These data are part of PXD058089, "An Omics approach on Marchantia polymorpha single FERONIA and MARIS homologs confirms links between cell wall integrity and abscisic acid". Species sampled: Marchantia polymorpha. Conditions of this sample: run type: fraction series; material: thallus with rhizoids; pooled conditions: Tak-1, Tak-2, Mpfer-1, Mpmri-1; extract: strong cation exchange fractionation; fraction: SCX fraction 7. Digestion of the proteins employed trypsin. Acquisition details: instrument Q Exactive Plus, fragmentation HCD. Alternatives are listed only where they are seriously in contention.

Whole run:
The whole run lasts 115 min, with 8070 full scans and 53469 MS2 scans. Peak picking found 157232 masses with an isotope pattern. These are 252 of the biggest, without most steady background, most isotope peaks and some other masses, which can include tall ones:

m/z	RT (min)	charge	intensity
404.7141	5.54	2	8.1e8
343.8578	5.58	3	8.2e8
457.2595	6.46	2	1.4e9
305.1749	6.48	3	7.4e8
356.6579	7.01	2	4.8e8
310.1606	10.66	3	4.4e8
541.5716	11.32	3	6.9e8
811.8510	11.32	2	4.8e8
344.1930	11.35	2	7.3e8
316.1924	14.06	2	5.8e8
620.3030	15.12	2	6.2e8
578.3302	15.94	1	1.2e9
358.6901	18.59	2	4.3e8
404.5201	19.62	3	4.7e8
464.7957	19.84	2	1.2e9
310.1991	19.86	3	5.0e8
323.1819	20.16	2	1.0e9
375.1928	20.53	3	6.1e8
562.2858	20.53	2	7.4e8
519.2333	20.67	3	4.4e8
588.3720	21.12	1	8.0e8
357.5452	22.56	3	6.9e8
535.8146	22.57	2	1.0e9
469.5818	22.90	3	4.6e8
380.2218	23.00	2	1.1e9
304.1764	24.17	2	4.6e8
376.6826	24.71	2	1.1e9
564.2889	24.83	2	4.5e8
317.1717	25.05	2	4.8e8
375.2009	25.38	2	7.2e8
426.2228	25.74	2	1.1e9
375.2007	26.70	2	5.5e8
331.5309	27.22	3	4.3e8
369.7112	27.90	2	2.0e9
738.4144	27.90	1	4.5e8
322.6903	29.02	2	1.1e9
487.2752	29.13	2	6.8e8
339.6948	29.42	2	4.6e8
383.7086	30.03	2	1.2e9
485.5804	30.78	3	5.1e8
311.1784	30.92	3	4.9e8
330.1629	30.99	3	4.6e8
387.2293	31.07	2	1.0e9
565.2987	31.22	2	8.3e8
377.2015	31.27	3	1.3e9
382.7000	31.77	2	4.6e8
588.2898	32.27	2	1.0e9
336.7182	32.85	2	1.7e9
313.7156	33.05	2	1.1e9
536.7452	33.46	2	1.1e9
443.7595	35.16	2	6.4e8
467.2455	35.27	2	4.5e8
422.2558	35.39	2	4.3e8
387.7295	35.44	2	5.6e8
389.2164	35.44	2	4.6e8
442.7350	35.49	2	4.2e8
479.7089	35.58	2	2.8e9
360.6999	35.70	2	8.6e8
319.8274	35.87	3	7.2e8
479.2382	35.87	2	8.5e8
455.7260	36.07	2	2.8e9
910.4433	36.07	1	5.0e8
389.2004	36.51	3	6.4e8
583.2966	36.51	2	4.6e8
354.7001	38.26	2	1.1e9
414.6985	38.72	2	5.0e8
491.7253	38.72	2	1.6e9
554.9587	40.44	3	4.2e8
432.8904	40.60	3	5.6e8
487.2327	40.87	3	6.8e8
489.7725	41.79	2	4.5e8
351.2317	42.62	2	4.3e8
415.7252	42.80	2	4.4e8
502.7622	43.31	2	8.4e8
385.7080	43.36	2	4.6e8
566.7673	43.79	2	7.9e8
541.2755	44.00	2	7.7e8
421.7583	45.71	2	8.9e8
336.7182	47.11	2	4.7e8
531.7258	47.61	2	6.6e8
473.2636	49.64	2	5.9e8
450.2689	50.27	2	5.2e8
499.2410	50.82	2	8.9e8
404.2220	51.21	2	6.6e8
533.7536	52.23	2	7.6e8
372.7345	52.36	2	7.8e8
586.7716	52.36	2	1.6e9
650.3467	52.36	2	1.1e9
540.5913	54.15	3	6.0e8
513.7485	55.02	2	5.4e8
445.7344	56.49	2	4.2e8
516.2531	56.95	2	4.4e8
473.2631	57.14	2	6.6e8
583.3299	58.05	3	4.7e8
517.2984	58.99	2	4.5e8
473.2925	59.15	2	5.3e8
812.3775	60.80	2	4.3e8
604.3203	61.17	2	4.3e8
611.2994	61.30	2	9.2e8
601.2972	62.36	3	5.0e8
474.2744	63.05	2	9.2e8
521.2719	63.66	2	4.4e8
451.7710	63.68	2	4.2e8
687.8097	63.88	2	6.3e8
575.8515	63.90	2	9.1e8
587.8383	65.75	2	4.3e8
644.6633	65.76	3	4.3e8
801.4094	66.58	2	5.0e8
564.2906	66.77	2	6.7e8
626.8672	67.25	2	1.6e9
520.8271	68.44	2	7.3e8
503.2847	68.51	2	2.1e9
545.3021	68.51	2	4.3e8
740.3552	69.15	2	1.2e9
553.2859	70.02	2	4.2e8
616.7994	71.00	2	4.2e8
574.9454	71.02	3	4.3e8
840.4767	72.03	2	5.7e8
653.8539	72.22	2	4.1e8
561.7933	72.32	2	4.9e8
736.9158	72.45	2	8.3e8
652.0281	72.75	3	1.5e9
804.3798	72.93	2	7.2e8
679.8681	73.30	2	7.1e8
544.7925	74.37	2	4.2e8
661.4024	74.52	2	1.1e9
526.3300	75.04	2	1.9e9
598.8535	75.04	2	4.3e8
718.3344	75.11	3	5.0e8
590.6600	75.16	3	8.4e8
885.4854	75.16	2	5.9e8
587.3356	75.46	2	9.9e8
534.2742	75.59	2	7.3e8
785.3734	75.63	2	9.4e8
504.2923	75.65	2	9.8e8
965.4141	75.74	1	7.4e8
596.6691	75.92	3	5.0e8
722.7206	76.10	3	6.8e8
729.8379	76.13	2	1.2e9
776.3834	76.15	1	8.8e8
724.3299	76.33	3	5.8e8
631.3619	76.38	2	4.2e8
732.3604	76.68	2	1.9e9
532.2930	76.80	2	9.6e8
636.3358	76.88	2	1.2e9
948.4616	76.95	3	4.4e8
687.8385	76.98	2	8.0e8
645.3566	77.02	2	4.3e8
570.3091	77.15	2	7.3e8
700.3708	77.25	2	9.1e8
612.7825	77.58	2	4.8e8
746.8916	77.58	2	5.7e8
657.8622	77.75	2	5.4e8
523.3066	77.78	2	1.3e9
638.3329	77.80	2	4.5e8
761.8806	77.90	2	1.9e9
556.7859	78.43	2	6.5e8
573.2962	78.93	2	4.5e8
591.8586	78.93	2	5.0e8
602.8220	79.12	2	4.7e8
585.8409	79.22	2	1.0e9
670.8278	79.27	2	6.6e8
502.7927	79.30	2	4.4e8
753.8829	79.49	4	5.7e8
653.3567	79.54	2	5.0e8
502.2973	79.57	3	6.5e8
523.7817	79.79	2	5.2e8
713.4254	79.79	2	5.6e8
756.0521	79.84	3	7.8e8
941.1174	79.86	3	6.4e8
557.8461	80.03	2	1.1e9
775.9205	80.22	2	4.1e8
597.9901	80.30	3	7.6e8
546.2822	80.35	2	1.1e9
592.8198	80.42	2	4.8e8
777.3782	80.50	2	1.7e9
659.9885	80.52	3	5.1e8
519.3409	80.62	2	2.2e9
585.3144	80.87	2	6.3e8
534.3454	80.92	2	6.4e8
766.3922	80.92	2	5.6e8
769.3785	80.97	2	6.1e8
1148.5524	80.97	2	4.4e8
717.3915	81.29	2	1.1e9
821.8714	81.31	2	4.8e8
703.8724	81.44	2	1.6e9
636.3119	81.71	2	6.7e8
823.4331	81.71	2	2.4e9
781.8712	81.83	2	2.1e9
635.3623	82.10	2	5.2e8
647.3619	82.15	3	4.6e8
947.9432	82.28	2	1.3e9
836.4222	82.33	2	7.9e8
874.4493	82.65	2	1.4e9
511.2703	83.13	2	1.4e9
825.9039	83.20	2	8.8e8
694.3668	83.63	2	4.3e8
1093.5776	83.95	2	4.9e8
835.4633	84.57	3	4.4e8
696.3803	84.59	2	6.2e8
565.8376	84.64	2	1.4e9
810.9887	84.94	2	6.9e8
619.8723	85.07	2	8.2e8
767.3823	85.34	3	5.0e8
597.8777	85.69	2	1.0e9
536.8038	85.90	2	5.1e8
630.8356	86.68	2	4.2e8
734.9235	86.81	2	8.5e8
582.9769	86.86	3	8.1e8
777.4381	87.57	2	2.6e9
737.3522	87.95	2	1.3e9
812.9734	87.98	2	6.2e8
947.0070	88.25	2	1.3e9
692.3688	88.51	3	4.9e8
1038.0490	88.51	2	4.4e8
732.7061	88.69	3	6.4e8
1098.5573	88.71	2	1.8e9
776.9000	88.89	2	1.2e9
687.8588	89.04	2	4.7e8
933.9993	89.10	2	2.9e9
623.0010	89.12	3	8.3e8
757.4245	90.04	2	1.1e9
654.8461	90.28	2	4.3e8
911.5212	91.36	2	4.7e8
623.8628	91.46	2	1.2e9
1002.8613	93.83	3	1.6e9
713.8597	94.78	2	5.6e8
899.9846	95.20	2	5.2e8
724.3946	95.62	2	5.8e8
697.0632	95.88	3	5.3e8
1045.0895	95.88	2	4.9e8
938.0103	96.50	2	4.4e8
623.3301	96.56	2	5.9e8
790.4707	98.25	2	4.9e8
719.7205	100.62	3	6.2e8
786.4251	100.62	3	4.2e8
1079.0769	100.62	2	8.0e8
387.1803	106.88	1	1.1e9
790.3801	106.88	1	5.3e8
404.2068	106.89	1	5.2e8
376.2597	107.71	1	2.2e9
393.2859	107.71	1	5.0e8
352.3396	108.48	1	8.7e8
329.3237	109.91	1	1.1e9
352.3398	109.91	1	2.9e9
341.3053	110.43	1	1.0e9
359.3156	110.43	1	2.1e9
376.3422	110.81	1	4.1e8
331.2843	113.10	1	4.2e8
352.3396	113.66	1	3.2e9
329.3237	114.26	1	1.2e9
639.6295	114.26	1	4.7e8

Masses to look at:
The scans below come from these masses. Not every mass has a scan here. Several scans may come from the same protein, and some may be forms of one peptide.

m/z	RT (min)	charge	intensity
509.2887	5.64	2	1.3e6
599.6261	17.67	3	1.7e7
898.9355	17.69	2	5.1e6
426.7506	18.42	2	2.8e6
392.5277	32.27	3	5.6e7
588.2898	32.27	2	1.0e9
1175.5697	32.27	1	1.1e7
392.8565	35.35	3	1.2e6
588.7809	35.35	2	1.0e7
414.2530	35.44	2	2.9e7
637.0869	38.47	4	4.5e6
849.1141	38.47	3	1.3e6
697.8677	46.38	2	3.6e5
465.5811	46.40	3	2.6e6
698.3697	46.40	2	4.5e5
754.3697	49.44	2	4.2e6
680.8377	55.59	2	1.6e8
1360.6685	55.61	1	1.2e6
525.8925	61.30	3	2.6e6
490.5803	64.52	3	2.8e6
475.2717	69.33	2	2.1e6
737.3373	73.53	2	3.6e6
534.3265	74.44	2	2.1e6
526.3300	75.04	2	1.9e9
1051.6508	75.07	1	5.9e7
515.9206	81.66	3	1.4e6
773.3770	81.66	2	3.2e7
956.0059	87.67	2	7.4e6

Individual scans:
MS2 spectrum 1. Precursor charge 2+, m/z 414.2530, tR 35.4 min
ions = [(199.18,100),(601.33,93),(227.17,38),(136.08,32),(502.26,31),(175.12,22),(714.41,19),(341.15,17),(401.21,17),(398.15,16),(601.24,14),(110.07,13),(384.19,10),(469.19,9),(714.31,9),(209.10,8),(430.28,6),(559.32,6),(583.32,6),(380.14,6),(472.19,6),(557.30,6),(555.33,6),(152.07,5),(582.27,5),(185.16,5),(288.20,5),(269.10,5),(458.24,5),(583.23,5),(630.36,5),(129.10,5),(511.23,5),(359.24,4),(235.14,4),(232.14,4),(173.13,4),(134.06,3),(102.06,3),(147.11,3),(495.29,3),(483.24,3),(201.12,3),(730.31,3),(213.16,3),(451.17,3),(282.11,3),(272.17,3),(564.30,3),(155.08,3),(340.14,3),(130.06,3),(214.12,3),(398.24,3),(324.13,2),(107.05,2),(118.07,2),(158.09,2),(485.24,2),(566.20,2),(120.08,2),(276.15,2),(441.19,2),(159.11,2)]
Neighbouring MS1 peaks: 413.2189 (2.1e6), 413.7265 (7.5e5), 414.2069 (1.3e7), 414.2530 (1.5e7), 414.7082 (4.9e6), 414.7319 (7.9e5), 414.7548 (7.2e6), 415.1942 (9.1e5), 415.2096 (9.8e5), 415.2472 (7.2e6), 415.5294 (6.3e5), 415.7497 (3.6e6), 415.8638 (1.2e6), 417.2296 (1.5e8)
Annotated peaks: Imm-E 102.06, y1-NH3 158.09, internal-VT-CO 173.13, y1 175.12, internal-LV-CO 185.16, a2 199.18, internal-VT 201.12, internal-LV 213.16, b2 227.17, y3-NH3 384.19, y3 401.21, y4-NH3 485.24, y4 502.26, y5-H2O 583.32, y5 601.33, y6 714.41
First choice: ILVTPER [very strong]
Protein: peptidylprolyl isomerase (AXG93_2960s1260, A0A176W7B4)

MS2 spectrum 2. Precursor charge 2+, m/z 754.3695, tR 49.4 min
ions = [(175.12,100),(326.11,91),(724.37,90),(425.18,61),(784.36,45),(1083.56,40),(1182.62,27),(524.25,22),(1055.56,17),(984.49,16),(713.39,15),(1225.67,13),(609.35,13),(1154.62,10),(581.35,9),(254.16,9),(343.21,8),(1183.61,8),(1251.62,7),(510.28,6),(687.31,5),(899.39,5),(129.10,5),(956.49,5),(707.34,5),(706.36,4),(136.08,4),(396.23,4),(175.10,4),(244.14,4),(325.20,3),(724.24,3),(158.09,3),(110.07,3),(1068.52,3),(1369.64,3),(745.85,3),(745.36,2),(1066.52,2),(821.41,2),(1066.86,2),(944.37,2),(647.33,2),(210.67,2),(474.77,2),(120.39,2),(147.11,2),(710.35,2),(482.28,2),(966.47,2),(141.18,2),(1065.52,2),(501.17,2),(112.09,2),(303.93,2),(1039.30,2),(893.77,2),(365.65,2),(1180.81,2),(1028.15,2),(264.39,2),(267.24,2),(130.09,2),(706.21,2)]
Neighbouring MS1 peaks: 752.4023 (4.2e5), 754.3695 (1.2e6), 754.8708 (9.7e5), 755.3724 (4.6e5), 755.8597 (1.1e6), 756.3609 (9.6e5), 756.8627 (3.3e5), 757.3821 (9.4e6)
Annotated peaks: Imm-R-NH3 112.09, Imm-Y 136.08, y1-NH3 158.09, y1 175.12, b2 254.16, b3 325.20, y2 326.11, b4 396.23, y3 425.18, a5 482.28, b5 510.28, y4 524.25, a6 581.35, b6 609.35, y5 687.31, b7-H2O 706.36, b7-NH3 707.34, b7 724.37, prec-H2O++ 745.36, prec-NH3++ 745.85, y6 784.36, y7 899.39, a9 956.49, b9-H2O 966.47, b9 984.49, a10 1055.56, b10 1083.56, b11 1182.62
First choice: RPAANVDPYVVC[+47.9847]R [strong]
Protein: Glutamine synthetase (Mp_1g24330, A0AAF6ATS9)

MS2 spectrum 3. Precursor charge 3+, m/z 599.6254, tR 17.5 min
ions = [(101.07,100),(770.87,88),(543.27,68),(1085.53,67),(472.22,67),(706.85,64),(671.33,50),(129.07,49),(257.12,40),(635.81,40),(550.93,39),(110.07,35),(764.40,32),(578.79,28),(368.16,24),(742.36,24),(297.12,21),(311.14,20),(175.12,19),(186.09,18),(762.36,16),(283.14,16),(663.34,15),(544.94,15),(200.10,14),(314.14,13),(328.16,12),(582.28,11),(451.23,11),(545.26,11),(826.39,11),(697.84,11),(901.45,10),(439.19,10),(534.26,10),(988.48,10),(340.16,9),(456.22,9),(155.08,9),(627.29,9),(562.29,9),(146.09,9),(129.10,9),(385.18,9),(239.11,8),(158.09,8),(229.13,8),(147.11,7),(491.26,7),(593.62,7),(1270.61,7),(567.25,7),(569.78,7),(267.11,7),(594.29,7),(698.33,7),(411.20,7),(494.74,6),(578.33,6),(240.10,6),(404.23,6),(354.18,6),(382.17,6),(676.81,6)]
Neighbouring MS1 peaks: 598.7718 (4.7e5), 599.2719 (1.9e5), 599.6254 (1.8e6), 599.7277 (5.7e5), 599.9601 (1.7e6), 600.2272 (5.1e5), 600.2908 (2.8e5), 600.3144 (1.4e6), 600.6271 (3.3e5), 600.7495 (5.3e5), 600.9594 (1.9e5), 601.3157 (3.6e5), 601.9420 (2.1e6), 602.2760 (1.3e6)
Annotated peaks: a2 101.07, Imm-H 110.07, b2 129.07, y1-NH3 158.09, y1 175.12, internal-QG 186.09, internal-AQ 200.10, a3 229.13, b3-H2O 239.11, b3-NH3 240.10, b3 257.12, internal-NAP 283.14, b4-NH3 297.12, b4 314.14, internal-AQGA 328.16, internal-HTT 340.16, internal-ANAP 354.18, b5-NH3 368.16, b5 385.18, y4 404.23, internal-HTTA 411.20, b6-NH3 439.19, y9++ 451.23, b6 456.22, y5 491.26, y10++ 494.74, y11-H2O++ 534.26, y11++ 543.27, y6-NH3 545.26, y6 562.29, y12-H2O++ 569.78, y12++ 578.79, prec-H2O+++ 593.62, y13-NH3++ 627.29, y13++ 635.81, y7 663.34, y14++ 671.33, y15-H2O++ 697.84, y15-NH3++ 698.33, y15++ 706.85, y16++ 742.36, y17-NH3++ 762.36, y8 764.40, y17++ 770.87, y18-NH3++ 826.39, y9 901.45, y10 988.48, y11 1085.53, y13 1270.61
First choice: GAQGAAANAPSHTTASGATR [very strong]
Protein: Signal recognition particle subunit SRP72 (Mp_3g01460, A0AAF6AWB6)

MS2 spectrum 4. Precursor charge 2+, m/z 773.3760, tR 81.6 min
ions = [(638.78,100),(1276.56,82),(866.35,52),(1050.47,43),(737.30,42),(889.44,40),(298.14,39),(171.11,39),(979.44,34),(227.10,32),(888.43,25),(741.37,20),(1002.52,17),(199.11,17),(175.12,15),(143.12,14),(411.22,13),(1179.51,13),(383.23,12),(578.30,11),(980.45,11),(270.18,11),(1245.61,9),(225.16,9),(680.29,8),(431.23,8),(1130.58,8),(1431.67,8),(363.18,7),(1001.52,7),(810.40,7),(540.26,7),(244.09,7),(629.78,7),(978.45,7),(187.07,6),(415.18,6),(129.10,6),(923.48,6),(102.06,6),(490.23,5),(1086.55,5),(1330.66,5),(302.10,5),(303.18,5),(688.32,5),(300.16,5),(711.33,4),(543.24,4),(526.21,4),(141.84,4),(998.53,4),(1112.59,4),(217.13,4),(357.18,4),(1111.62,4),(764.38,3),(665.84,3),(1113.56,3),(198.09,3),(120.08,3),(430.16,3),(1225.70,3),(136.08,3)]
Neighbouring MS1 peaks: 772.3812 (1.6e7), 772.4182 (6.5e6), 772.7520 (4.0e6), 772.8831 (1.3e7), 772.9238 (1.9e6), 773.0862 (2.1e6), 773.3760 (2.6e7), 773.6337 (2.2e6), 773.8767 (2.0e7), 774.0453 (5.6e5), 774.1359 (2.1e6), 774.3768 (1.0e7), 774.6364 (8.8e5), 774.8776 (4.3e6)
Annotated peaks: Imm-E 102.06, a2 143.12, b2 171.11, y1 175.12, internal-EG 187.07, internal-PE-CO 199.11, internal-PE 227.10, internal-EGG 244.09, b3 270.18, internal-PEA 298.14, internal-IEG 300.16, internal-IEGG 357.18, y3 363.18, internal-PEAI 411.22, internal-PEAIE 540.26, y12-H2O++ 629.78, y12++ 638.78, y6 680.29, y13++ 688.32, y7 737.30, y8 866.35, b10 923.48, y9 979.44, y10 1050.47, y11 1179.51, y12 1276.56
First choice: GLVPEAIEGGMEGMR [very strong]
Protein: peptidylprolyl isomerase (AXG93_2960s1260, A0A176W7B4)

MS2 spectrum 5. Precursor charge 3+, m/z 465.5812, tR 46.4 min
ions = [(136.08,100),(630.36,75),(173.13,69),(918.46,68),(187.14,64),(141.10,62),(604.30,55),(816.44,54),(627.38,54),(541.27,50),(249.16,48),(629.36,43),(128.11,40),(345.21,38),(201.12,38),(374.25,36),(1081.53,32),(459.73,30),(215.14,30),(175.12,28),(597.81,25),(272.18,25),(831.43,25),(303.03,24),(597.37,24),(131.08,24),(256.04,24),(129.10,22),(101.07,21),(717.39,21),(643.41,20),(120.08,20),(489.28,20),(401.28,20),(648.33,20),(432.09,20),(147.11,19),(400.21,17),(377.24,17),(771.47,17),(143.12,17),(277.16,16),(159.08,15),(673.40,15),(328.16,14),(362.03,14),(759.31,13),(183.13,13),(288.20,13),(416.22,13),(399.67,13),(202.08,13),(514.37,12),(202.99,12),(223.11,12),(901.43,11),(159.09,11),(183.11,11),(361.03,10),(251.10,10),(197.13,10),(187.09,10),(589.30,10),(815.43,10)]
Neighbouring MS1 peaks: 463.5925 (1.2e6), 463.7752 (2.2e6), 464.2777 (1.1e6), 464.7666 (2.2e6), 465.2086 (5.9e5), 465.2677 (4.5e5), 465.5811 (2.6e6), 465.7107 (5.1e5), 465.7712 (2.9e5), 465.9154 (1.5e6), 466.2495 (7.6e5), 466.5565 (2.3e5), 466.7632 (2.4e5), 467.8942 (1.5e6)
Annotated peaks: y1-H2O 129.10, Imm-Y 136.08, y1 147.11, a2 173.13, b2-H2O 183.11, b2 201.12, y3 374.25, y7++ 416.22, y8++ 459.73, y4 489.28, y9++ 541.27, y10-NH3++ 589.30, y10++ 597.81, y5 604.30, y11++ 648.33, y6 717.39, y7 831.43, y8-NH3 901.43, y8 918.46, y9 1081.53
First choice: VTLYSNIDDARK [very strong]
Protein: peptidylprolyl isomerase (AXG93_2960s1260, A0A176W7B4)

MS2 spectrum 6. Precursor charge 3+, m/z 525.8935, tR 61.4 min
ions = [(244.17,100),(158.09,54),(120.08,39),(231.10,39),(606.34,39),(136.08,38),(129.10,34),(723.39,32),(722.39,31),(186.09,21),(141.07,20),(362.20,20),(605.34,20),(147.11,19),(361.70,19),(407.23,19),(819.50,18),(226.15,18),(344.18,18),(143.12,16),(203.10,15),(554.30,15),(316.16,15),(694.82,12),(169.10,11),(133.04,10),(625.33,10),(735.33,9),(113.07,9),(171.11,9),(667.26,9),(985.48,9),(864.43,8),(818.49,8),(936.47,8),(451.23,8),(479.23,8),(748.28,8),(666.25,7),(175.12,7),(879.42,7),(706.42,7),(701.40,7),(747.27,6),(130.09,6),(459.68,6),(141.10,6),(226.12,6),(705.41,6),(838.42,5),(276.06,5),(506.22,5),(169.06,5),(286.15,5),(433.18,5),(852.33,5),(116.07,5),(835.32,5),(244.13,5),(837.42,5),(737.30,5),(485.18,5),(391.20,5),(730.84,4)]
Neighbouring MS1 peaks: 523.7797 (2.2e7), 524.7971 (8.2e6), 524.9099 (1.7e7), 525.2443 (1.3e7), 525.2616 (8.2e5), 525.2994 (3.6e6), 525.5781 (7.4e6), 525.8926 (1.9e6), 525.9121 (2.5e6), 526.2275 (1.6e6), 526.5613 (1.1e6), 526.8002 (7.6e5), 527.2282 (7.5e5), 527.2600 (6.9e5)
Annotated peaks: none made
First choice: unassigned

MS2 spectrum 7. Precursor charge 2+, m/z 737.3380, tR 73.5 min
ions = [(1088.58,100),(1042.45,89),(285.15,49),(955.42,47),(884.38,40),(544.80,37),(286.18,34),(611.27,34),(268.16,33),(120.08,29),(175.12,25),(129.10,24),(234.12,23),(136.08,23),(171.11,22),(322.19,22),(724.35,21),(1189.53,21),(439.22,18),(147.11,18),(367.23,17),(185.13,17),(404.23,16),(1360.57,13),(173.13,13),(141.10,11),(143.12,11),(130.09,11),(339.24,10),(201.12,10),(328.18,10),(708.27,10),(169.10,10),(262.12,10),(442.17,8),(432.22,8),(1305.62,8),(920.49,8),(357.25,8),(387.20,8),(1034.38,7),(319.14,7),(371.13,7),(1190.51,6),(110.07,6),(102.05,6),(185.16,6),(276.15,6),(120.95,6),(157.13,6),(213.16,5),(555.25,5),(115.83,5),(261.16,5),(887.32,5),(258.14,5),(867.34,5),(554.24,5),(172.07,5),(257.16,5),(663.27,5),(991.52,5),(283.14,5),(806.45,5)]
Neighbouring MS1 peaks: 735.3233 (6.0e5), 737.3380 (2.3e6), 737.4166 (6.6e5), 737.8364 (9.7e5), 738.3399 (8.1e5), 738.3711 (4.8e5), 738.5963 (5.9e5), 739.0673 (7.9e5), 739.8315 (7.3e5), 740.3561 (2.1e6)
Annotated peaks: Imm-E 102.05, Imm-F 120.08, y1-H2O 129.10, y1-NH3 130.09, Imm-Y 136.08, a2 143.12, y1 147.11, b2 171.11, internal-GN 172.07, internal-NF-CO 234.12, a3 257.16, y2-H2O 258.14, internal-NF 262.12, y2 276.15, b3 285.15, internal-GNF 319.14, a4 404.23, b4 432.22, y3 439.22, y4 554.24, y5 611.27, y6 724.35, y7 884.38, y8 955.42, y9 1042.45, y10 1189.53, y12 1360.57
First choice: LGNFSAC[+57.0215]IGDYEK [very strong]
Protein: Signal recognition particle subunit SRP72 (Mp_3g01460, A0AAF6AWB6)

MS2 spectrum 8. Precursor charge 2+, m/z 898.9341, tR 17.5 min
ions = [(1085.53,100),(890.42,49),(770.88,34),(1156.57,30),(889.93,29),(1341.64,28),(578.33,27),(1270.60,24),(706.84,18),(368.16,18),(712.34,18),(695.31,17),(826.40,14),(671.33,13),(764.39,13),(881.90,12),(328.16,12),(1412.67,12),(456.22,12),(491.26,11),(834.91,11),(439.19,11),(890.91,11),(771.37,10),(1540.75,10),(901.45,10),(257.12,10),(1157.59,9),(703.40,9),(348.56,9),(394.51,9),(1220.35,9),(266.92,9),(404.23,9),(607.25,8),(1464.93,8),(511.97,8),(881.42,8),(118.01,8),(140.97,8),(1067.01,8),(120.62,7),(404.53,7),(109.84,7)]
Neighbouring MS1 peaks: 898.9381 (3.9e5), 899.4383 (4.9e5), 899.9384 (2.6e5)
The same neutral mass as scan 3, at another charge and at about the same time. Recurring here: scan 3's y5, y8, y9, y11, y13, y14++, y15++ and y17++.
Annotated peaks: b3 257.12, internal-AQGA 328.16, b5-NH3 368.16, y4 404.23, b6-NH3 439.19, b6 456.22, y5 491.26, y14++ 671.33, b9-NH3 695.31, y15++ 706.84, b9 712.34, y8 764.39, y17++ 770.88, y18-NH3++ 826.40, y18++ 834.91, prec-H2O++ 889.93, prec-NH3++ 890.42, y9 901.45, y11 1085.53, y12 1156.57, y13 1270.60, y14 1341.64, y15 1412.67, y17 1540.75
First choice: GAQGAAANAPSHTTASGATR [very strong]
Protein: Signal recognition particle subunit SRP72 (Mp_3g01460, A0AAF6AWB6)

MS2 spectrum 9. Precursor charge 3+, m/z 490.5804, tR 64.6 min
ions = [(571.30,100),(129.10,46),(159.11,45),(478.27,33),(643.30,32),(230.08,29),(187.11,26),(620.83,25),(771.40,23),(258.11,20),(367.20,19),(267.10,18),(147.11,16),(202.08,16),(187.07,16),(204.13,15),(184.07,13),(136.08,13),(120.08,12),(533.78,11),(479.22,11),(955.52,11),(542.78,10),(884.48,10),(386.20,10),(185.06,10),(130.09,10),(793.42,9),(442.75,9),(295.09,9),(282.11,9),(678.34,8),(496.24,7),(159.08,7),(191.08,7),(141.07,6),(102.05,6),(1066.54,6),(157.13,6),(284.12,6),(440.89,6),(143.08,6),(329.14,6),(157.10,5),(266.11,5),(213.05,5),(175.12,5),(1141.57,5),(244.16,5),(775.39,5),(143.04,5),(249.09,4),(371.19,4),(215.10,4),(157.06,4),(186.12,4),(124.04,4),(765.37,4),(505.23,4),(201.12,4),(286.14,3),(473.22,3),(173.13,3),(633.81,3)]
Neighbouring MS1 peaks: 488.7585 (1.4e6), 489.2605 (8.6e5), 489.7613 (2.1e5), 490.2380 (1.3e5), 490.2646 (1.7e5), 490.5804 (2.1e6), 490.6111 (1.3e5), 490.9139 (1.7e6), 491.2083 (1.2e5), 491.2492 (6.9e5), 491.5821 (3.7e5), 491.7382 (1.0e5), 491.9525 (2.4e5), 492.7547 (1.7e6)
Annotated peaks: Imm-E 102.05, Imm-F 120.08, y1-H2O 129.10, y1-NH3 130.09, Imm-Y 136.08, y1 147.11, internal-VG 157.10, internal-GE-CO 159.08, y2-H2O 186.12, internal-GE 187.07, y2-NH3 187.11, a2 202.08, y2 204.13, b2-NH3 213.05, internal-DV 215.10, b2 230.08, internal-GEA 258.11, internal-VGE 286.14, b3 329.14, y3 367.20, internal-GEAL 371.19, y6++ 386.20, y7++ 442.75, y8++ 478.27, y4 496.24, y9-H2O++ 533.78, y9++ 542.78, y10++ 571.30, y11++ 620.83, b11++ 633.81, y5 643.30, y12++ 678.34, y6 771.40, y7 884.48, y8 955.52, y9-H2O 1066.54, y10 1141.57
First choice: NDVGEALKFEYGK [very strong]
Protein: peptidylprolyl isomerase (AXG93_2960s1260, A0A176W7B4)

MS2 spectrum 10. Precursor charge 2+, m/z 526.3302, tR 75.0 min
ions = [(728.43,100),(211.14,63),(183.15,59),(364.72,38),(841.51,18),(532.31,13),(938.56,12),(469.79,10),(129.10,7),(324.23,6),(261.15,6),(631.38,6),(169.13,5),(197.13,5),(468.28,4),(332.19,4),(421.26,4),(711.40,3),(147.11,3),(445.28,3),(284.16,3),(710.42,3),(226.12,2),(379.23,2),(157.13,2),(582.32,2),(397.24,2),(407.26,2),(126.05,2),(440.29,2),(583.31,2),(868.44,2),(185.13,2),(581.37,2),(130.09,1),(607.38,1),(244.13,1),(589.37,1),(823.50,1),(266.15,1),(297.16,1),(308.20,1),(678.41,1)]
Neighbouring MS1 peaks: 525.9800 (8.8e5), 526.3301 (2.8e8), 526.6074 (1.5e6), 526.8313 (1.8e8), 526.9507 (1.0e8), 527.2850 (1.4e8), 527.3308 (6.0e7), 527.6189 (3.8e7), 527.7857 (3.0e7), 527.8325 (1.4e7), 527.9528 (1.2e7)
Annotated peaks: y1-H2O 129.10, y1-NH3 130.09, y1 147.11, internal-LA-CO 157.13, internal-PV-CO 169.13, a2 183.15, internal-LA 185.13, internal-PV 197.13, b2 211.14, y2-NH3 244.13, y2 261.15, internal-PVS-H2O 266.15, internal-PVS 284.16, internal-PLP 308.20, b3 324.23, y3 332.19, y7++ 364.72, internal-LPVS 397.24, internal-PLPV 407.26, y8++ 421.26, y4 445.28, internal-PVSLA 468.28, y9++ 469.79, y5 532.31, internal-PVSLAN 582.32, b6-H2O 589.37, b6 607.38, y6 631.38, y7-H2O 710.42, y7-NH3 711.40, y7 728.43, y8-H2O 823.50, y8 841.51, y9 938.56
First choice: IPLPVSLANK [very strong]
Protein: Glutamine synthetase (Mp_1g24330, A0AAF6ATS9)

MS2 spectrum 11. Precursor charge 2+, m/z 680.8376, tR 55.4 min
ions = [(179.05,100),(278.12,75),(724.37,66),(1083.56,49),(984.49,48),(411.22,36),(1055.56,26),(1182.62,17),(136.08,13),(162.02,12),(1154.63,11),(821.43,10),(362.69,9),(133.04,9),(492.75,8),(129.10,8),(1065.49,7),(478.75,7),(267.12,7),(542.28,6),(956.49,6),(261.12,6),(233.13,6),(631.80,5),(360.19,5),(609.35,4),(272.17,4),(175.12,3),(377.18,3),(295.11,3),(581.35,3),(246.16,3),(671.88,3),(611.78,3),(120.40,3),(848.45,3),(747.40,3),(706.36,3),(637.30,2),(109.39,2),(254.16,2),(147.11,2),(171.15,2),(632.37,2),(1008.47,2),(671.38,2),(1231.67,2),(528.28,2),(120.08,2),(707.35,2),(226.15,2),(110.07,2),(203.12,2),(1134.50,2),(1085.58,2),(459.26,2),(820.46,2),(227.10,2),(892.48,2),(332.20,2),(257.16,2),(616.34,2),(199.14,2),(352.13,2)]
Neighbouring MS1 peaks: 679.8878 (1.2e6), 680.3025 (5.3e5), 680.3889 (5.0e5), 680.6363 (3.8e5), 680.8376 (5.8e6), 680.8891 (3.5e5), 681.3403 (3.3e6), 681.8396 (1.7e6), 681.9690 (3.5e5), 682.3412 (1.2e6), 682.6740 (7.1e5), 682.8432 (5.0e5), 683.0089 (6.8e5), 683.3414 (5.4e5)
Relative to scan 2, the neutral mass is about 147.06 Da lighter. The peaks in common include that scan's b2, b6, b7, b9, b10 and b11. Moved by the same mass: that scan's y2 to 179.05 (y1 here), y3 to 278.12 (y2 here), y4 to 377.18 (y3 here), y6 to 637.30 (y5 here).
Annotated peaks: Imm-C(cam) 133.04, Imm-Y 136.08, internal-VV-CO 171.15, y1 179.05, internal-VV 199.14, internal-PY-CO 233.13, b2 254.16, internal-PY 261.12, y2 278.12, internal-PYV 360.19, b7++ 362.69, y3 377.18, b8++ 411.22, internal-PYVV 459.26, b9++ 492.75, b10++ 542.28, a6 581.35, b6 609.35, y5 637.30, b7-H2O 706.36, b7-NH3 707.35, b7 724.37, b8 821.43, a9 956.49, b9 984.49, a10 1055.56, b10 1083.56, a11 1154.63, b11 1182.62
First choice: RPAANVDPYVVC[+57.0215] [very strong]
Protein: Glutamine synthetase (Mp_1g24330, A0AAF6ATS9)

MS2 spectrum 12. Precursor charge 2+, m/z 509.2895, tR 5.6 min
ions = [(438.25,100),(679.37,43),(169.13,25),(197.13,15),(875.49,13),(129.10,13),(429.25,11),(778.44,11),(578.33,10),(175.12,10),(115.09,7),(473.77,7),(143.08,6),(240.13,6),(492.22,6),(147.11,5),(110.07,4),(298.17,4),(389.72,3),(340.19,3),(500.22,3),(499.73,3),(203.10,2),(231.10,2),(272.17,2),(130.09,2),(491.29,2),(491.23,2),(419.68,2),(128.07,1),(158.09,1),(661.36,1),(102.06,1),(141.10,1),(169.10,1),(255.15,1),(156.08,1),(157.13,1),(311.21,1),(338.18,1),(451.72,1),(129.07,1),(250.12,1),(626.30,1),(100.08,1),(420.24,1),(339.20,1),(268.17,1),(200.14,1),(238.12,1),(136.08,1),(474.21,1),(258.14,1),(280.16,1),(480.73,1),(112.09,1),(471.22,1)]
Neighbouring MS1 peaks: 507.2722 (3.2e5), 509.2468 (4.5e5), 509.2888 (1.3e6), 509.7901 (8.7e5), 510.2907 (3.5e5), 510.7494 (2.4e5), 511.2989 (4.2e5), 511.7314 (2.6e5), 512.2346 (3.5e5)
Annotated peaks: Imm-R-NH3 112.09, a2 115.09, internal-AP-CO 141.10, b2 143.08, y1-NH3 158.09, internal-AP 169.10, internal-PV-CO 169.13, y1 175.12, internal-PV 197.13, b3 240.13, internal-APV 268.17, internal-PVT-H2O 280.16, internal-PVT 298.17, a4 311.21, b4 339.20, y6++ 340.19, y7++ 389.72, y8-H2O++ 429.25, y8++ 438.25, y9++ 473.77, y4 491.29, y5 578.33, y6-H2O 661.36, y6 679.37, y7 778.44, y8 875.49
First choice: AAPVTSSTKR [very strong]
Protein: Signal recognition particle subunit SRP72 (Mp_3g01460, A0AAF6AWB6)

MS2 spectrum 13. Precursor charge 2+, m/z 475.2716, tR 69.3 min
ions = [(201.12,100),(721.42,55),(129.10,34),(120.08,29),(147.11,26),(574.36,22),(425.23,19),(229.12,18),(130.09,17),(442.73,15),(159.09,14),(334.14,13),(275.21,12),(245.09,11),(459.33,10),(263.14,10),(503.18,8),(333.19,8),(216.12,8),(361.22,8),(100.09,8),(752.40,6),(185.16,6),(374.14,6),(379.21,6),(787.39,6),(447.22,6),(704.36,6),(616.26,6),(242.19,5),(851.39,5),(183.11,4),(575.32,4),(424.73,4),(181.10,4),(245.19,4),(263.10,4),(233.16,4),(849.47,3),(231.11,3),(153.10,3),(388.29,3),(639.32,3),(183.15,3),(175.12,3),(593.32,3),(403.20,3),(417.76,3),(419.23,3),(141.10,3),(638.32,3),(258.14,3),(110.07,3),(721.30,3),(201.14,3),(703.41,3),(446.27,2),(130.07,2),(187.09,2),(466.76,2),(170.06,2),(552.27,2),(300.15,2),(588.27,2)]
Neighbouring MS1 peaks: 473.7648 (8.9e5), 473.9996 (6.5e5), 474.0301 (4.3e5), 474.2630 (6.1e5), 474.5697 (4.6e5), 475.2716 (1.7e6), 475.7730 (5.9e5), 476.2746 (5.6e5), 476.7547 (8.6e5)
Annotated peaks: Imm-F 120.08, y1-H2O 129.10, y1-NH3 130.09, y1 147.11, a2 201.12, b2 229.12, internal-LK 242.19, internal-FD 263.10, y2 275.21, internal-DAL 300.15, internal-FDA 334.14, y6++ 361.22, y3 388.29, y7++ 417.76, internal-LFDA 447.22, y4 459.33, prec-NH3++ 466.76, y5 574.36, y6-H2O 703.41, y6 721.42
First choice: DLFDALKK [very strong]
Protein: Signal recognition particle subunit SRP72 (Mp_3g01460, A0AAF6AWB6)

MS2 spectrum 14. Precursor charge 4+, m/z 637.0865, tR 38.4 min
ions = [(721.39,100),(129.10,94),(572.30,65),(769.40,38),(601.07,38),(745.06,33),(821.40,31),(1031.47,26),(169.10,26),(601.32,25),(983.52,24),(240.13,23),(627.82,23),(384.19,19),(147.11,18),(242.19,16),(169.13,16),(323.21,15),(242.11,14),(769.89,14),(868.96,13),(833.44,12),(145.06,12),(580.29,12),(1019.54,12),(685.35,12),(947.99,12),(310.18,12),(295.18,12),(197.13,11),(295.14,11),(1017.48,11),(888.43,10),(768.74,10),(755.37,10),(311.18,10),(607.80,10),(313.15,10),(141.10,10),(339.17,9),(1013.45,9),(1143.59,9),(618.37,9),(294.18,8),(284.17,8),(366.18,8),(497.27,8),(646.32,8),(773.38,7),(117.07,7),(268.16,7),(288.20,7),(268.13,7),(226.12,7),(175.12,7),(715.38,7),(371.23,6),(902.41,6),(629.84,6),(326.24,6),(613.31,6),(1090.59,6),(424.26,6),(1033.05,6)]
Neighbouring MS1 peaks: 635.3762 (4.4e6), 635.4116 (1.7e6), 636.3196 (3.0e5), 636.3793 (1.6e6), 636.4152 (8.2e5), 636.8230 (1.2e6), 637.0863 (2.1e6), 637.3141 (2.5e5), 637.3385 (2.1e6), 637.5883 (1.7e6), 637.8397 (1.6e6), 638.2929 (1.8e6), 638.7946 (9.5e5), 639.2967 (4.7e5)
Annotated peaks: a2 117.07, y1-H2O 129.10, internal-PA-CO 141.10, b2 145.06, y1 147.11, internal-PA 169.10, internal-PV-CO 169.13, internal-PV 197.13, internal-GPA 226.12, internal-PAA 240.13, b3 242.11, internal-APV 268.16, b4-H2O 295.14, b4 313.15, internal-PPK 323.21, b5-H2O 366.18, b5 384.19, internal-PVASAA 497.27, y11++ 572.30, y25++++ 601.07, y25++++ 13C 601.32, y12-H2O++ 627.82, y13++ 685.35, y22+++ 721.39, y23+++ 745.06, y24+++ 768.74, y15++ 769.40, y8 821.40, y16++ 833.44, y17++ 868.96, y19++ 947.99, y20++ 983.52, y21++ 1033.05, y11 1143.59
First choice: SGPAAPVASAAKPAPEPPKPTSSSSQK [very strong]
Protein: Signal recognition particle subunit SRP72 (Mp_3g01460, A0AAF6AWB6)

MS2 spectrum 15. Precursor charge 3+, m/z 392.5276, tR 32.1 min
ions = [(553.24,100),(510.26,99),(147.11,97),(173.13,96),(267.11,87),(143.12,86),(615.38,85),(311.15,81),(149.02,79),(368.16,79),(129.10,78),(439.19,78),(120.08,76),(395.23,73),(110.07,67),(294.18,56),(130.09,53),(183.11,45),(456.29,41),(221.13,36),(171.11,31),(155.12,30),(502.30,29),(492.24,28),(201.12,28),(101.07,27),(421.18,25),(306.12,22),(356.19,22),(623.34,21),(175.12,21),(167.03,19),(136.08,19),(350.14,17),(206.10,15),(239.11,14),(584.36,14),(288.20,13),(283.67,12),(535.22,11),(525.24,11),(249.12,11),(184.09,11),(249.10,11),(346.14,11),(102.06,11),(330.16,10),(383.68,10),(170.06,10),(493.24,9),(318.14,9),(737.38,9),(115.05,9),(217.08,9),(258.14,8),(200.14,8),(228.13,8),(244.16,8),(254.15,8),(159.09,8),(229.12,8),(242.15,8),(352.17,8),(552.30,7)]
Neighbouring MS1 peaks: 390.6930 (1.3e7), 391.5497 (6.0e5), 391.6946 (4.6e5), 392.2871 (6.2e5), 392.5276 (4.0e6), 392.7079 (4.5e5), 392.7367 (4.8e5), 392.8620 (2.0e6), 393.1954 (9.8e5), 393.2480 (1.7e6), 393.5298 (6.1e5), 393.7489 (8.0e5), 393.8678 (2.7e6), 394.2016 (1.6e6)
Annotated peaks: Imm-E 102.06, Imm-H 110.07, Imm-F 120.08, y1-H2O 129.10, y1-NH3 130.09, y1 147.11, internal-NI-CO 200.14, internal-ID-CO 201.12, internal-DT 217.08, internal-TF-CO 221.13, internal-NI 228.13, internal-ID 229.12, a2 239.11, b2-H2O 249.10, internal-TF 249.12, b2 267.11, y2 294.18, internal-IDT 330.16, b3-H2O 350.14, b3 368.16, y3 395.23, b4-H2O 421.18, b4 439.19, y4-H2O 492.24, y4 510.26, a5 525.24, b5-H2O 535.22, b5 553.24, y5 623.34, y6 737.38
First choice: HETANIDTFK [very strong]
Protein: Glutamine synthetase (Mp_1g24330, A0AAF6ATS9)

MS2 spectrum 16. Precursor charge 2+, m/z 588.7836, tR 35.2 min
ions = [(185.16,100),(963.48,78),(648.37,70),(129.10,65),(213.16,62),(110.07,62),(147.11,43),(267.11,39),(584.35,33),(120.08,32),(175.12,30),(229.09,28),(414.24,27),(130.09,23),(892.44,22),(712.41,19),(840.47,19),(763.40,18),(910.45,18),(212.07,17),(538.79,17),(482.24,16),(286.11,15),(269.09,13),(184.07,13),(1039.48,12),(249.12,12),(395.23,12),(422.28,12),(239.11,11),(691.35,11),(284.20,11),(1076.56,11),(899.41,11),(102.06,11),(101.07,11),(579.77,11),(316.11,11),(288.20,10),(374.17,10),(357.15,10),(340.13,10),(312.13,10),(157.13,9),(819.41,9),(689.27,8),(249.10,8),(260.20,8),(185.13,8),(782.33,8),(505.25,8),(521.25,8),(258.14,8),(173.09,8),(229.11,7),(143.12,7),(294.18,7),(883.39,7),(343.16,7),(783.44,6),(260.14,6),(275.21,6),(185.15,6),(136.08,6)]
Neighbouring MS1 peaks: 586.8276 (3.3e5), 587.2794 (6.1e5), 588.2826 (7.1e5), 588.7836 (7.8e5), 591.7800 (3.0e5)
Relative to scan 15, the neutral mass is about 0.99 Da heavier. Shared peaks include scan 15's b2, y1, y2 and y3.
Annotated peaks: Imm-E 102.06, Imm-H 110.07, Imm-F 120.08, y1-H2O 129.10, y1-NH3 130.09, y1 147.11, a2 239.11, b2-H2O 249.10, b2 267.11, y2 294.18, y3 395.23, prec-H2O++ 579.77, b7 782.33, b8 883.39, y8-H2O 892.44, y8 910.45, y9 1039.48
First choice: HETAN[+0.9840]IDTFK [strong]
Protein: Glutamine synthetase (Mp_1g24330, A0AAF6ATS9)

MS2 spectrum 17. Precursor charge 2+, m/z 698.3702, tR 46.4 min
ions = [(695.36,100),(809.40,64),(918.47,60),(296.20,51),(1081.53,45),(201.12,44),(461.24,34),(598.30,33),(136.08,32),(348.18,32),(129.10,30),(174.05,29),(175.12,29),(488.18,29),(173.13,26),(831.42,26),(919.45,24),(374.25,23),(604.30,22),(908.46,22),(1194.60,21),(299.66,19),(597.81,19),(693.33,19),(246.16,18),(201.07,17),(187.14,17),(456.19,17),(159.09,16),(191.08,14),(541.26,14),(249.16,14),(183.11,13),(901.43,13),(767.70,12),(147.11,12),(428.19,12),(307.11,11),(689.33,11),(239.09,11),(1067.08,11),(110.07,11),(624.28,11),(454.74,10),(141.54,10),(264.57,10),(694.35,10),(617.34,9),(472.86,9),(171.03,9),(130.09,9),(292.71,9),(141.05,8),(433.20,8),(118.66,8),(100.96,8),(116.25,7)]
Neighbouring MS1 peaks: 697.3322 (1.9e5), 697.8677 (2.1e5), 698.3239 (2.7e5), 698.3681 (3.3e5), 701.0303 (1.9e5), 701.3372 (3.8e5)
Annotated peaks: y1-H2O 129.10, y1-NH3 130.09, Imm-Y 136.08, y1 147.11, a2 173.13, b2-H2O 183.11, b2 201.12, b3-H2O 296.20, y3 374.25, y9++ 541.26, y10++ 597.81, y10++ 13C 598.30, y5 604.30, y7 831.42, y8-NH3 901.43, y8 918.47, y9 1081.53, y10 1194.60
First choice: VTLYSNIDDARK isolated at M+1 [very strong]
Protein: peptidylprolyl isomerase (AXG93_2960s1260, A0A176W7B4)

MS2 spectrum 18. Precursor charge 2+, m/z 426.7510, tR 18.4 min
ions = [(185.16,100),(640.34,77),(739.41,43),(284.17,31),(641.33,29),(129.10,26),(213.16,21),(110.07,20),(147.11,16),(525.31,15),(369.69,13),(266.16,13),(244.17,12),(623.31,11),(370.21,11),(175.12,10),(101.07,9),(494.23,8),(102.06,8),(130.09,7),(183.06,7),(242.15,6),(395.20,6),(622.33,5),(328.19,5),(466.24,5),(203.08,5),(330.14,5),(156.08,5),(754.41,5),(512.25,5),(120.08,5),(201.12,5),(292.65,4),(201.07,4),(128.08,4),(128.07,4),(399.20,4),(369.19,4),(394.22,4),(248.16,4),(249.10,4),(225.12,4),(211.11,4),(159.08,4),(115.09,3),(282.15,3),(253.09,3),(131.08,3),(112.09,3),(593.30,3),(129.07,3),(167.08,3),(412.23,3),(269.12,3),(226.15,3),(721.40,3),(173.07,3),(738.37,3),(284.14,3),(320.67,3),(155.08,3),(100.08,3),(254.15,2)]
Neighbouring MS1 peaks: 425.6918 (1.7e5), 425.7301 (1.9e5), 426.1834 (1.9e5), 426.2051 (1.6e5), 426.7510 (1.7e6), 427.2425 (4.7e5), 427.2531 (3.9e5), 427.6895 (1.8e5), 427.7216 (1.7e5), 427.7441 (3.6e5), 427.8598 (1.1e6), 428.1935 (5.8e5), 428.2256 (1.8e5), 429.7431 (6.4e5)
Annotated peaks: Imm-Q 101.07, Imm-H 110.07, y1-H2O 129.10, y1-NH3 130.09, y1 147.11, a2 185.16, b2 213.16, internal-LQ 242.15, y2-H2O 266.16, y2 284.17, y5++ 320.67, b3 328.19, y6++ 370.21, y3-H2O 394.22, y3 412.23, internal-DLQH 494.23, y4 525.31, y5-H2O 622.33, y5-NH3 623.31, y5 640.34, y6-H2O 721.40, y6 739.41
First choice: IVDLQHK [very strong]
Protein: Signal recognition particle subunit SRP72 (Mp_3g01460, A0AAF6AWB6)

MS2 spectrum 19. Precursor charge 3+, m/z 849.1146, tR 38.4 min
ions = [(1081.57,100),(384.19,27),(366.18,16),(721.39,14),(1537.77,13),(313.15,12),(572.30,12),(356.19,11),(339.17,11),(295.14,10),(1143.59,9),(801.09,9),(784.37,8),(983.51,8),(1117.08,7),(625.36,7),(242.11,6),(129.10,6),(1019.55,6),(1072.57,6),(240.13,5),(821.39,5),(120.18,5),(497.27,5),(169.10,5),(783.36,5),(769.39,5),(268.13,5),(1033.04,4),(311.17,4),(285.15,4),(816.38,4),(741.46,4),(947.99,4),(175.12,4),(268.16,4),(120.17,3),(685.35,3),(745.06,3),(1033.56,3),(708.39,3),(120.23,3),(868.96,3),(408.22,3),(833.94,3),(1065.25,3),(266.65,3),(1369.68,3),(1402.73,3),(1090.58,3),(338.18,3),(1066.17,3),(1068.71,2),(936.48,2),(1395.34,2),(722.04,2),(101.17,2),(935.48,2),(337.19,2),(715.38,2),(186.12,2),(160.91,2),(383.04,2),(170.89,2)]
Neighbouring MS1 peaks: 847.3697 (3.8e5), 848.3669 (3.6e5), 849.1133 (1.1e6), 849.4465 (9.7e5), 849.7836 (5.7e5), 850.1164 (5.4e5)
The same neutral mass as scan 14, at another charge and at about the same time. Recurring here: that scan's y11, y11++, y13++, y15++, y17++, y19++, y20++ and y21++.
Annotated peaks: y1-H2O 129.10, internal-PA 169.10, internal-PAA 240.13, b3 242.11, internal-APV 268.16, a4 285.15, b4-H2O 295.14, b4 313.15, internal-PAAP 337.19, a5 356.19, b5-H2O 366.18, b5 384.19, internal-PVASAA 497.27, y11++ 572.30, y13++ 685.35, y15++ 769.39, y25+++ 801.09, y8 821.39, y17++ 868.96, y19++ 947.99, y20++ 983.51, y21++ 1033.04, y22-H2O++ 1072.57, y22++ 1081.57, y23++ 1117.08, y11 1143.59, y13 1369.68, b16 1402.73, y15 1537.77
First choice: SGPAAPVASAAKPAPEPPKPTSSSSQK [strong]
Protein: Signal recognition particle subunit SRP72 (Mp_3g01460, A0AAF6AWB6)

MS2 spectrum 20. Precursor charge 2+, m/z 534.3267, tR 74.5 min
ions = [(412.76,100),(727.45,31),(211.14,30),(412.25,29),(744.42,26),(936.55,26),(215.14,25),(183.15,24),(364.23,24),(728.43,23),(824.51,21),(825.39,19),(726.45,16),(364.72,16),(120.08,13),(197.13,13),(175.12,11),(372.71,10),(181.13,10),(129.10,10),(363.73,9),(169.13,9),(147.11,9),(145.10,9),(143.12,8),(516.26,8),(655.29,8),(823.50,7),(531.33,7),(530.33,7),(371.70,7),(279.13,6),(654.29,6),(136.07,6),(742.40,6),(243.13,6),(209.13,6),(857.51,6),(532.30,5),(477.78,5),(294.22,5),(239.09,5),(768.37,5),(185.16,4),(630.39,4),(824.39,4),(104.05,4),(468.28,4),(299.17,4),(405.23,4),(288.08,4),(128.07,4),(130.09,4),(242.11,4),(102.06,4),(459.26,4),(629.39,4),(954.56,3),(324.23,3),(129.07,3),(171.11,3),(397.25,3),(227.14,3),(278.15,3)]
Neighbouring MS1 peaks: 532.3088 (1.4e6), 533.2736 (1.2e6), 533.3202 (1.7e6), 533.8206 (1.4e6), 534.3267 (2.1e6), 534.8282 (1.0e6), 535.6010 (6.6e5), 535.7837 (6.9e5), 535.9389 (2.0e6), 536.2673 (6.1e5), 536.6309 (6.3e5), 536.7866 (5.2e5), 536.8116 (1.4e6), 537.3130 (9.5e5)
Compared with scan 10, the neutral mass is about 15.99 Da heavier. Recurring here: that scan's b2, b3, y1 and y5. Shifted by that mass, divided by the ion's charge: that scan's y7 to 744.42, y7++ to 372.71, y8 to 857.51, y9 to 954.56, y9++ to 477.78.
Annotated peaks: y1-H2O 129.10, y1-NH3 130.09, y1 147.11, a2 183.15, b2 211.14, internal-LAN 299.17, b3 324.23, y7++ 372.71, y9++ 477.78, y5 532.30, y7 744.42, y8 857.51, y9-H2O 936.55, y9 954.56
First choice: IPLP[+15.9949]VSLANK [moderate]
Protein: Glutamine synthetase (Mp_1g24330, A0AAF6ATS9), if the peptide is right

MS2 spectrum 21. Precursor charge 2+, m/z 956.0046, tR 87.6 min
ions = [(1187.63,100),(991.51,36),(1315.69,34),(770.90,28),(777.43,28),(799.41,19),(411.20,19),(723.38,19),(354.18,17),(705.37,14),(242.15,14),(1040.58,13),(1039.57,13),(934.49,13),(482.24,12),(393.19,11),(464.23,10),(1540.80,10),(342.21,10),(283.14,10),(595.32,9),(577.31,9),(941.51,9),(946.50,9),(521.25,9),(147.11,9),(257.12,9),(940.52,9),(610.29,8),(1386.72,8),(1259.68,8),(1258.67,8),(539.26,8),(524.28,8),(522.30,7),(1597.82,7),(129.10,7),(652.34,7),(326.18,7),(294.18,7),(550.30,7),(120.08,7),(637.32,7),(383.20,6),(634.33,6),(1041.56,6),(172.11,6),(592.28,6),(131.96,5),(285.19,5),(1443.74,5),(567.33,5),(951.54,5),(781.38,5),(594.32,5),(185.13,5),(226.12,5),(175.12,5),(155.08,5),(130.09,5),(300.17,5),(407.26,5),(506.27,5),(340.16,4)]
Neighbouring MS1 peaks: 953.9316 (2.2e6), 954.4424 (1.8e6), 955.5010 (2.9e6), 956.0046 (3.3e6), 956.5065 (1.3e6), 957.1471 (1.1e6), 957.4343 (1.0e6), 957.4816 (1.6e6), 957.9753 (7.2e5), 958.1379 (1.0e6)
Annotated peaks: Imm-F 120.08, y1-H2O 129.10, y1-NH3 130.09, y1 147.11, internal-GP 155.08, b2 185.13, internal-AGP 226.12, b3 242.15, internal-AGAG 257.12, internal-GAGP 283.14, y2 294.18, internal-PGAGA 354.18, y3 407.26, b7-H2O 506.27, y4 522.30, b7 524.28, a8 567.33, b8-H2O 577.31, y11++ 594.32, b8 595.32, b9-H2O 634.33, y5 637.32, b9 652.34, b10-H2O 705.37, b10 723.38, y16++ 770.90, y17++ 799.41, y8 934.49, prec-H2O++ 946.50, y9 991.51, y11 1187.63, y12 1258.67, y12 13C 1259.68, y13 1315.69, y14 1386.72, y15 1443.74, y16 1540.80, y17 1597.82
First choice: IAGAGPGAGAPVGPSLDDLFK isolated at M+1 [very strong]
Protein: Signal recognition particle subunit SRP72 (Mp_3g01460, A0AAF6AWB6)

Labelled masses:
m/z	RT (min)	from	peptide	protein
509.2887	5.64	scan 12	AAPVTSSTKR	Signal recognition particle subunit SRP72 (A0AAF6AWB6)
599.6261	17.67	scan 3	GAQGAAANAPSHTTASGATR	Signal recognition particle subunit SRP72 (A0AAF6AWB6)
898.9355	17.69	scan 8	GAQGAAANAPSHTTASGATR	Signal recognition particle subunit SRP72 (A0AAF6AWB6)
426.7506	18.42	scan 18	IVDLQHK	Signal recognition particle subunit SRP72 (A0AAF6AWB6)
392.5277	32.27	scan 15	HETANIDTFK	Glutamine synthetase (A0AAF6ATS9)
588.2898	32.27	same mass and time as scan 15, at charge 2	HETANIDTFK	Glutamine synthetase (A0AAF6ATS9)
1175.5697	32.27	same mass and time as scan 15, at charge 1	HETANIDTFK	Glutamine synthetase (A0AAF6ATS9)
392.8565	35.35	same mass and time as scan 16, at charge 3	HETAN[+0.9840]IDTFK	Glutamine synthetase (A0AAF6ATS9)
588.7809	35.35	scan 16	HETAN[+0.9840]IDTFK	Glutamine synthetase (A0AAF6ATS9)
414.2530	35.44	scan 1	ILVTPER	peptidylprolyl isomerase (A0A176W7B4)
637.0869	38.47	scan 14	SGPAAPVASAAKPAPEPPKPTSSSSQK	Signal recognition particle subunit SRP72 (A0AAF6AWB6)
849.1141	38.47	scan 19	SGPAAPVASAAKPAPEPPKPTSSSSQK	Signal recognition particle subunit SRP72 (A0AAF6AWB6)
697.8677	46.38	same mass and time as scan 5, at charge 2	VTLYSNIDDARK	peptidylprolyl isomerase (A0A176W7B4)
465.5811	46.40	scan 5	VTLYSNIDDARK	peptidylprolyl isomerase (A0A176W7B4)
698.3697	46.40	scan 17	VTLYSNIDDARK isolated at M+1	peptidylprolyl isomerase (A0A176W7B4)
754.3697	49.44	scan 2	RPAANVDPYVVC[+47.9847]R	Glutamine synthetase (A0AAF6ATS9)
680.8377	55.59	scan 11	RPAANVDPYVVC[+57.0215]	Glutamine synthetase (A0AAF6ATS9)
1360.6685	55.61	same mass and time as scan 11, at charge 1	RPAANVDPYVVC[+57.0215]	Glutamine synthetase (A0AAF6ATS9)
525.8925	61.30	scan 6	not assigned	-
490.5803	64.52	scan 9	NDVGEALKFEYGK	peptidylprolyl isomerase (A0A176W7B4)
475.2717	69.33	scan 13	DLFDALKK	Signal recognition particle subunit SRP72 (A0AAF6AWB6)
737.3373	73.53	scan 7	LGNFSAC[+57.0215]IGDYEK	Signal recognition particle subunit SRP72 (A0AAF6AWB6)
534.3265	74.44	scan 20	IPLP[+15.9949]VSLANK (uncertain)	Glutamine synthetase (A0AAF6ATS9), if the peptide is right
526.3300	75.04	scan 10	IPLPVSLANK	Glutamine synthetase (A0AAF6ATS9)
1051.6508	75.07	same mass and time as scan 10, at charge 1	IPLPVSLANK	Glutamine synthetase (A0AAF6ATS9)
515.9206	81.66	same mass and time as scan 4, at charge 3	GLVPEAIEGGMEGMR	peptidylprolyl isomerase (A0A176W7B4)
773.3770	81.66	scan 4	GLVPEAIEGGMEGMR	peptidylprolyl isomerase (A0A176W7B4)
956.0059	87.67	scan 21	IAGAGPGAGAPVGPSLDDLFK isolated at M+1	Signal recognition particle subunit SRP72 (A0AAF6AWB6)

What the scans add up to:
- Scans 1, 4, 5, 9 and 17: 4 peptides of peptidylprolyl isomerase (AXG93_2960s1260, A0A176W7B4). These scans cover residues 86-97, 164-191 and 198-204 of its 247 residues.
- Scans 2, 10, 11, 15 and 16: 4 peptides of Glutamine synthetase (Mp_1g24330, A0AAF6ATS9). These scans cover residues 372-381, 393-402 and 409-421 of its 430 residues. Scan 20 may belong here too.
- Scans 3, 7, 8, 12, 13, 14, 18, 19 and 21: 7 peptides of Signal recognition particle subunit SRP72 (Mp_3g01460, A0AAF6AWB6). These scans cover residues 38-58, 159-171, 317-324, 449-455, 576-585 and 657-703 of its 710 residues.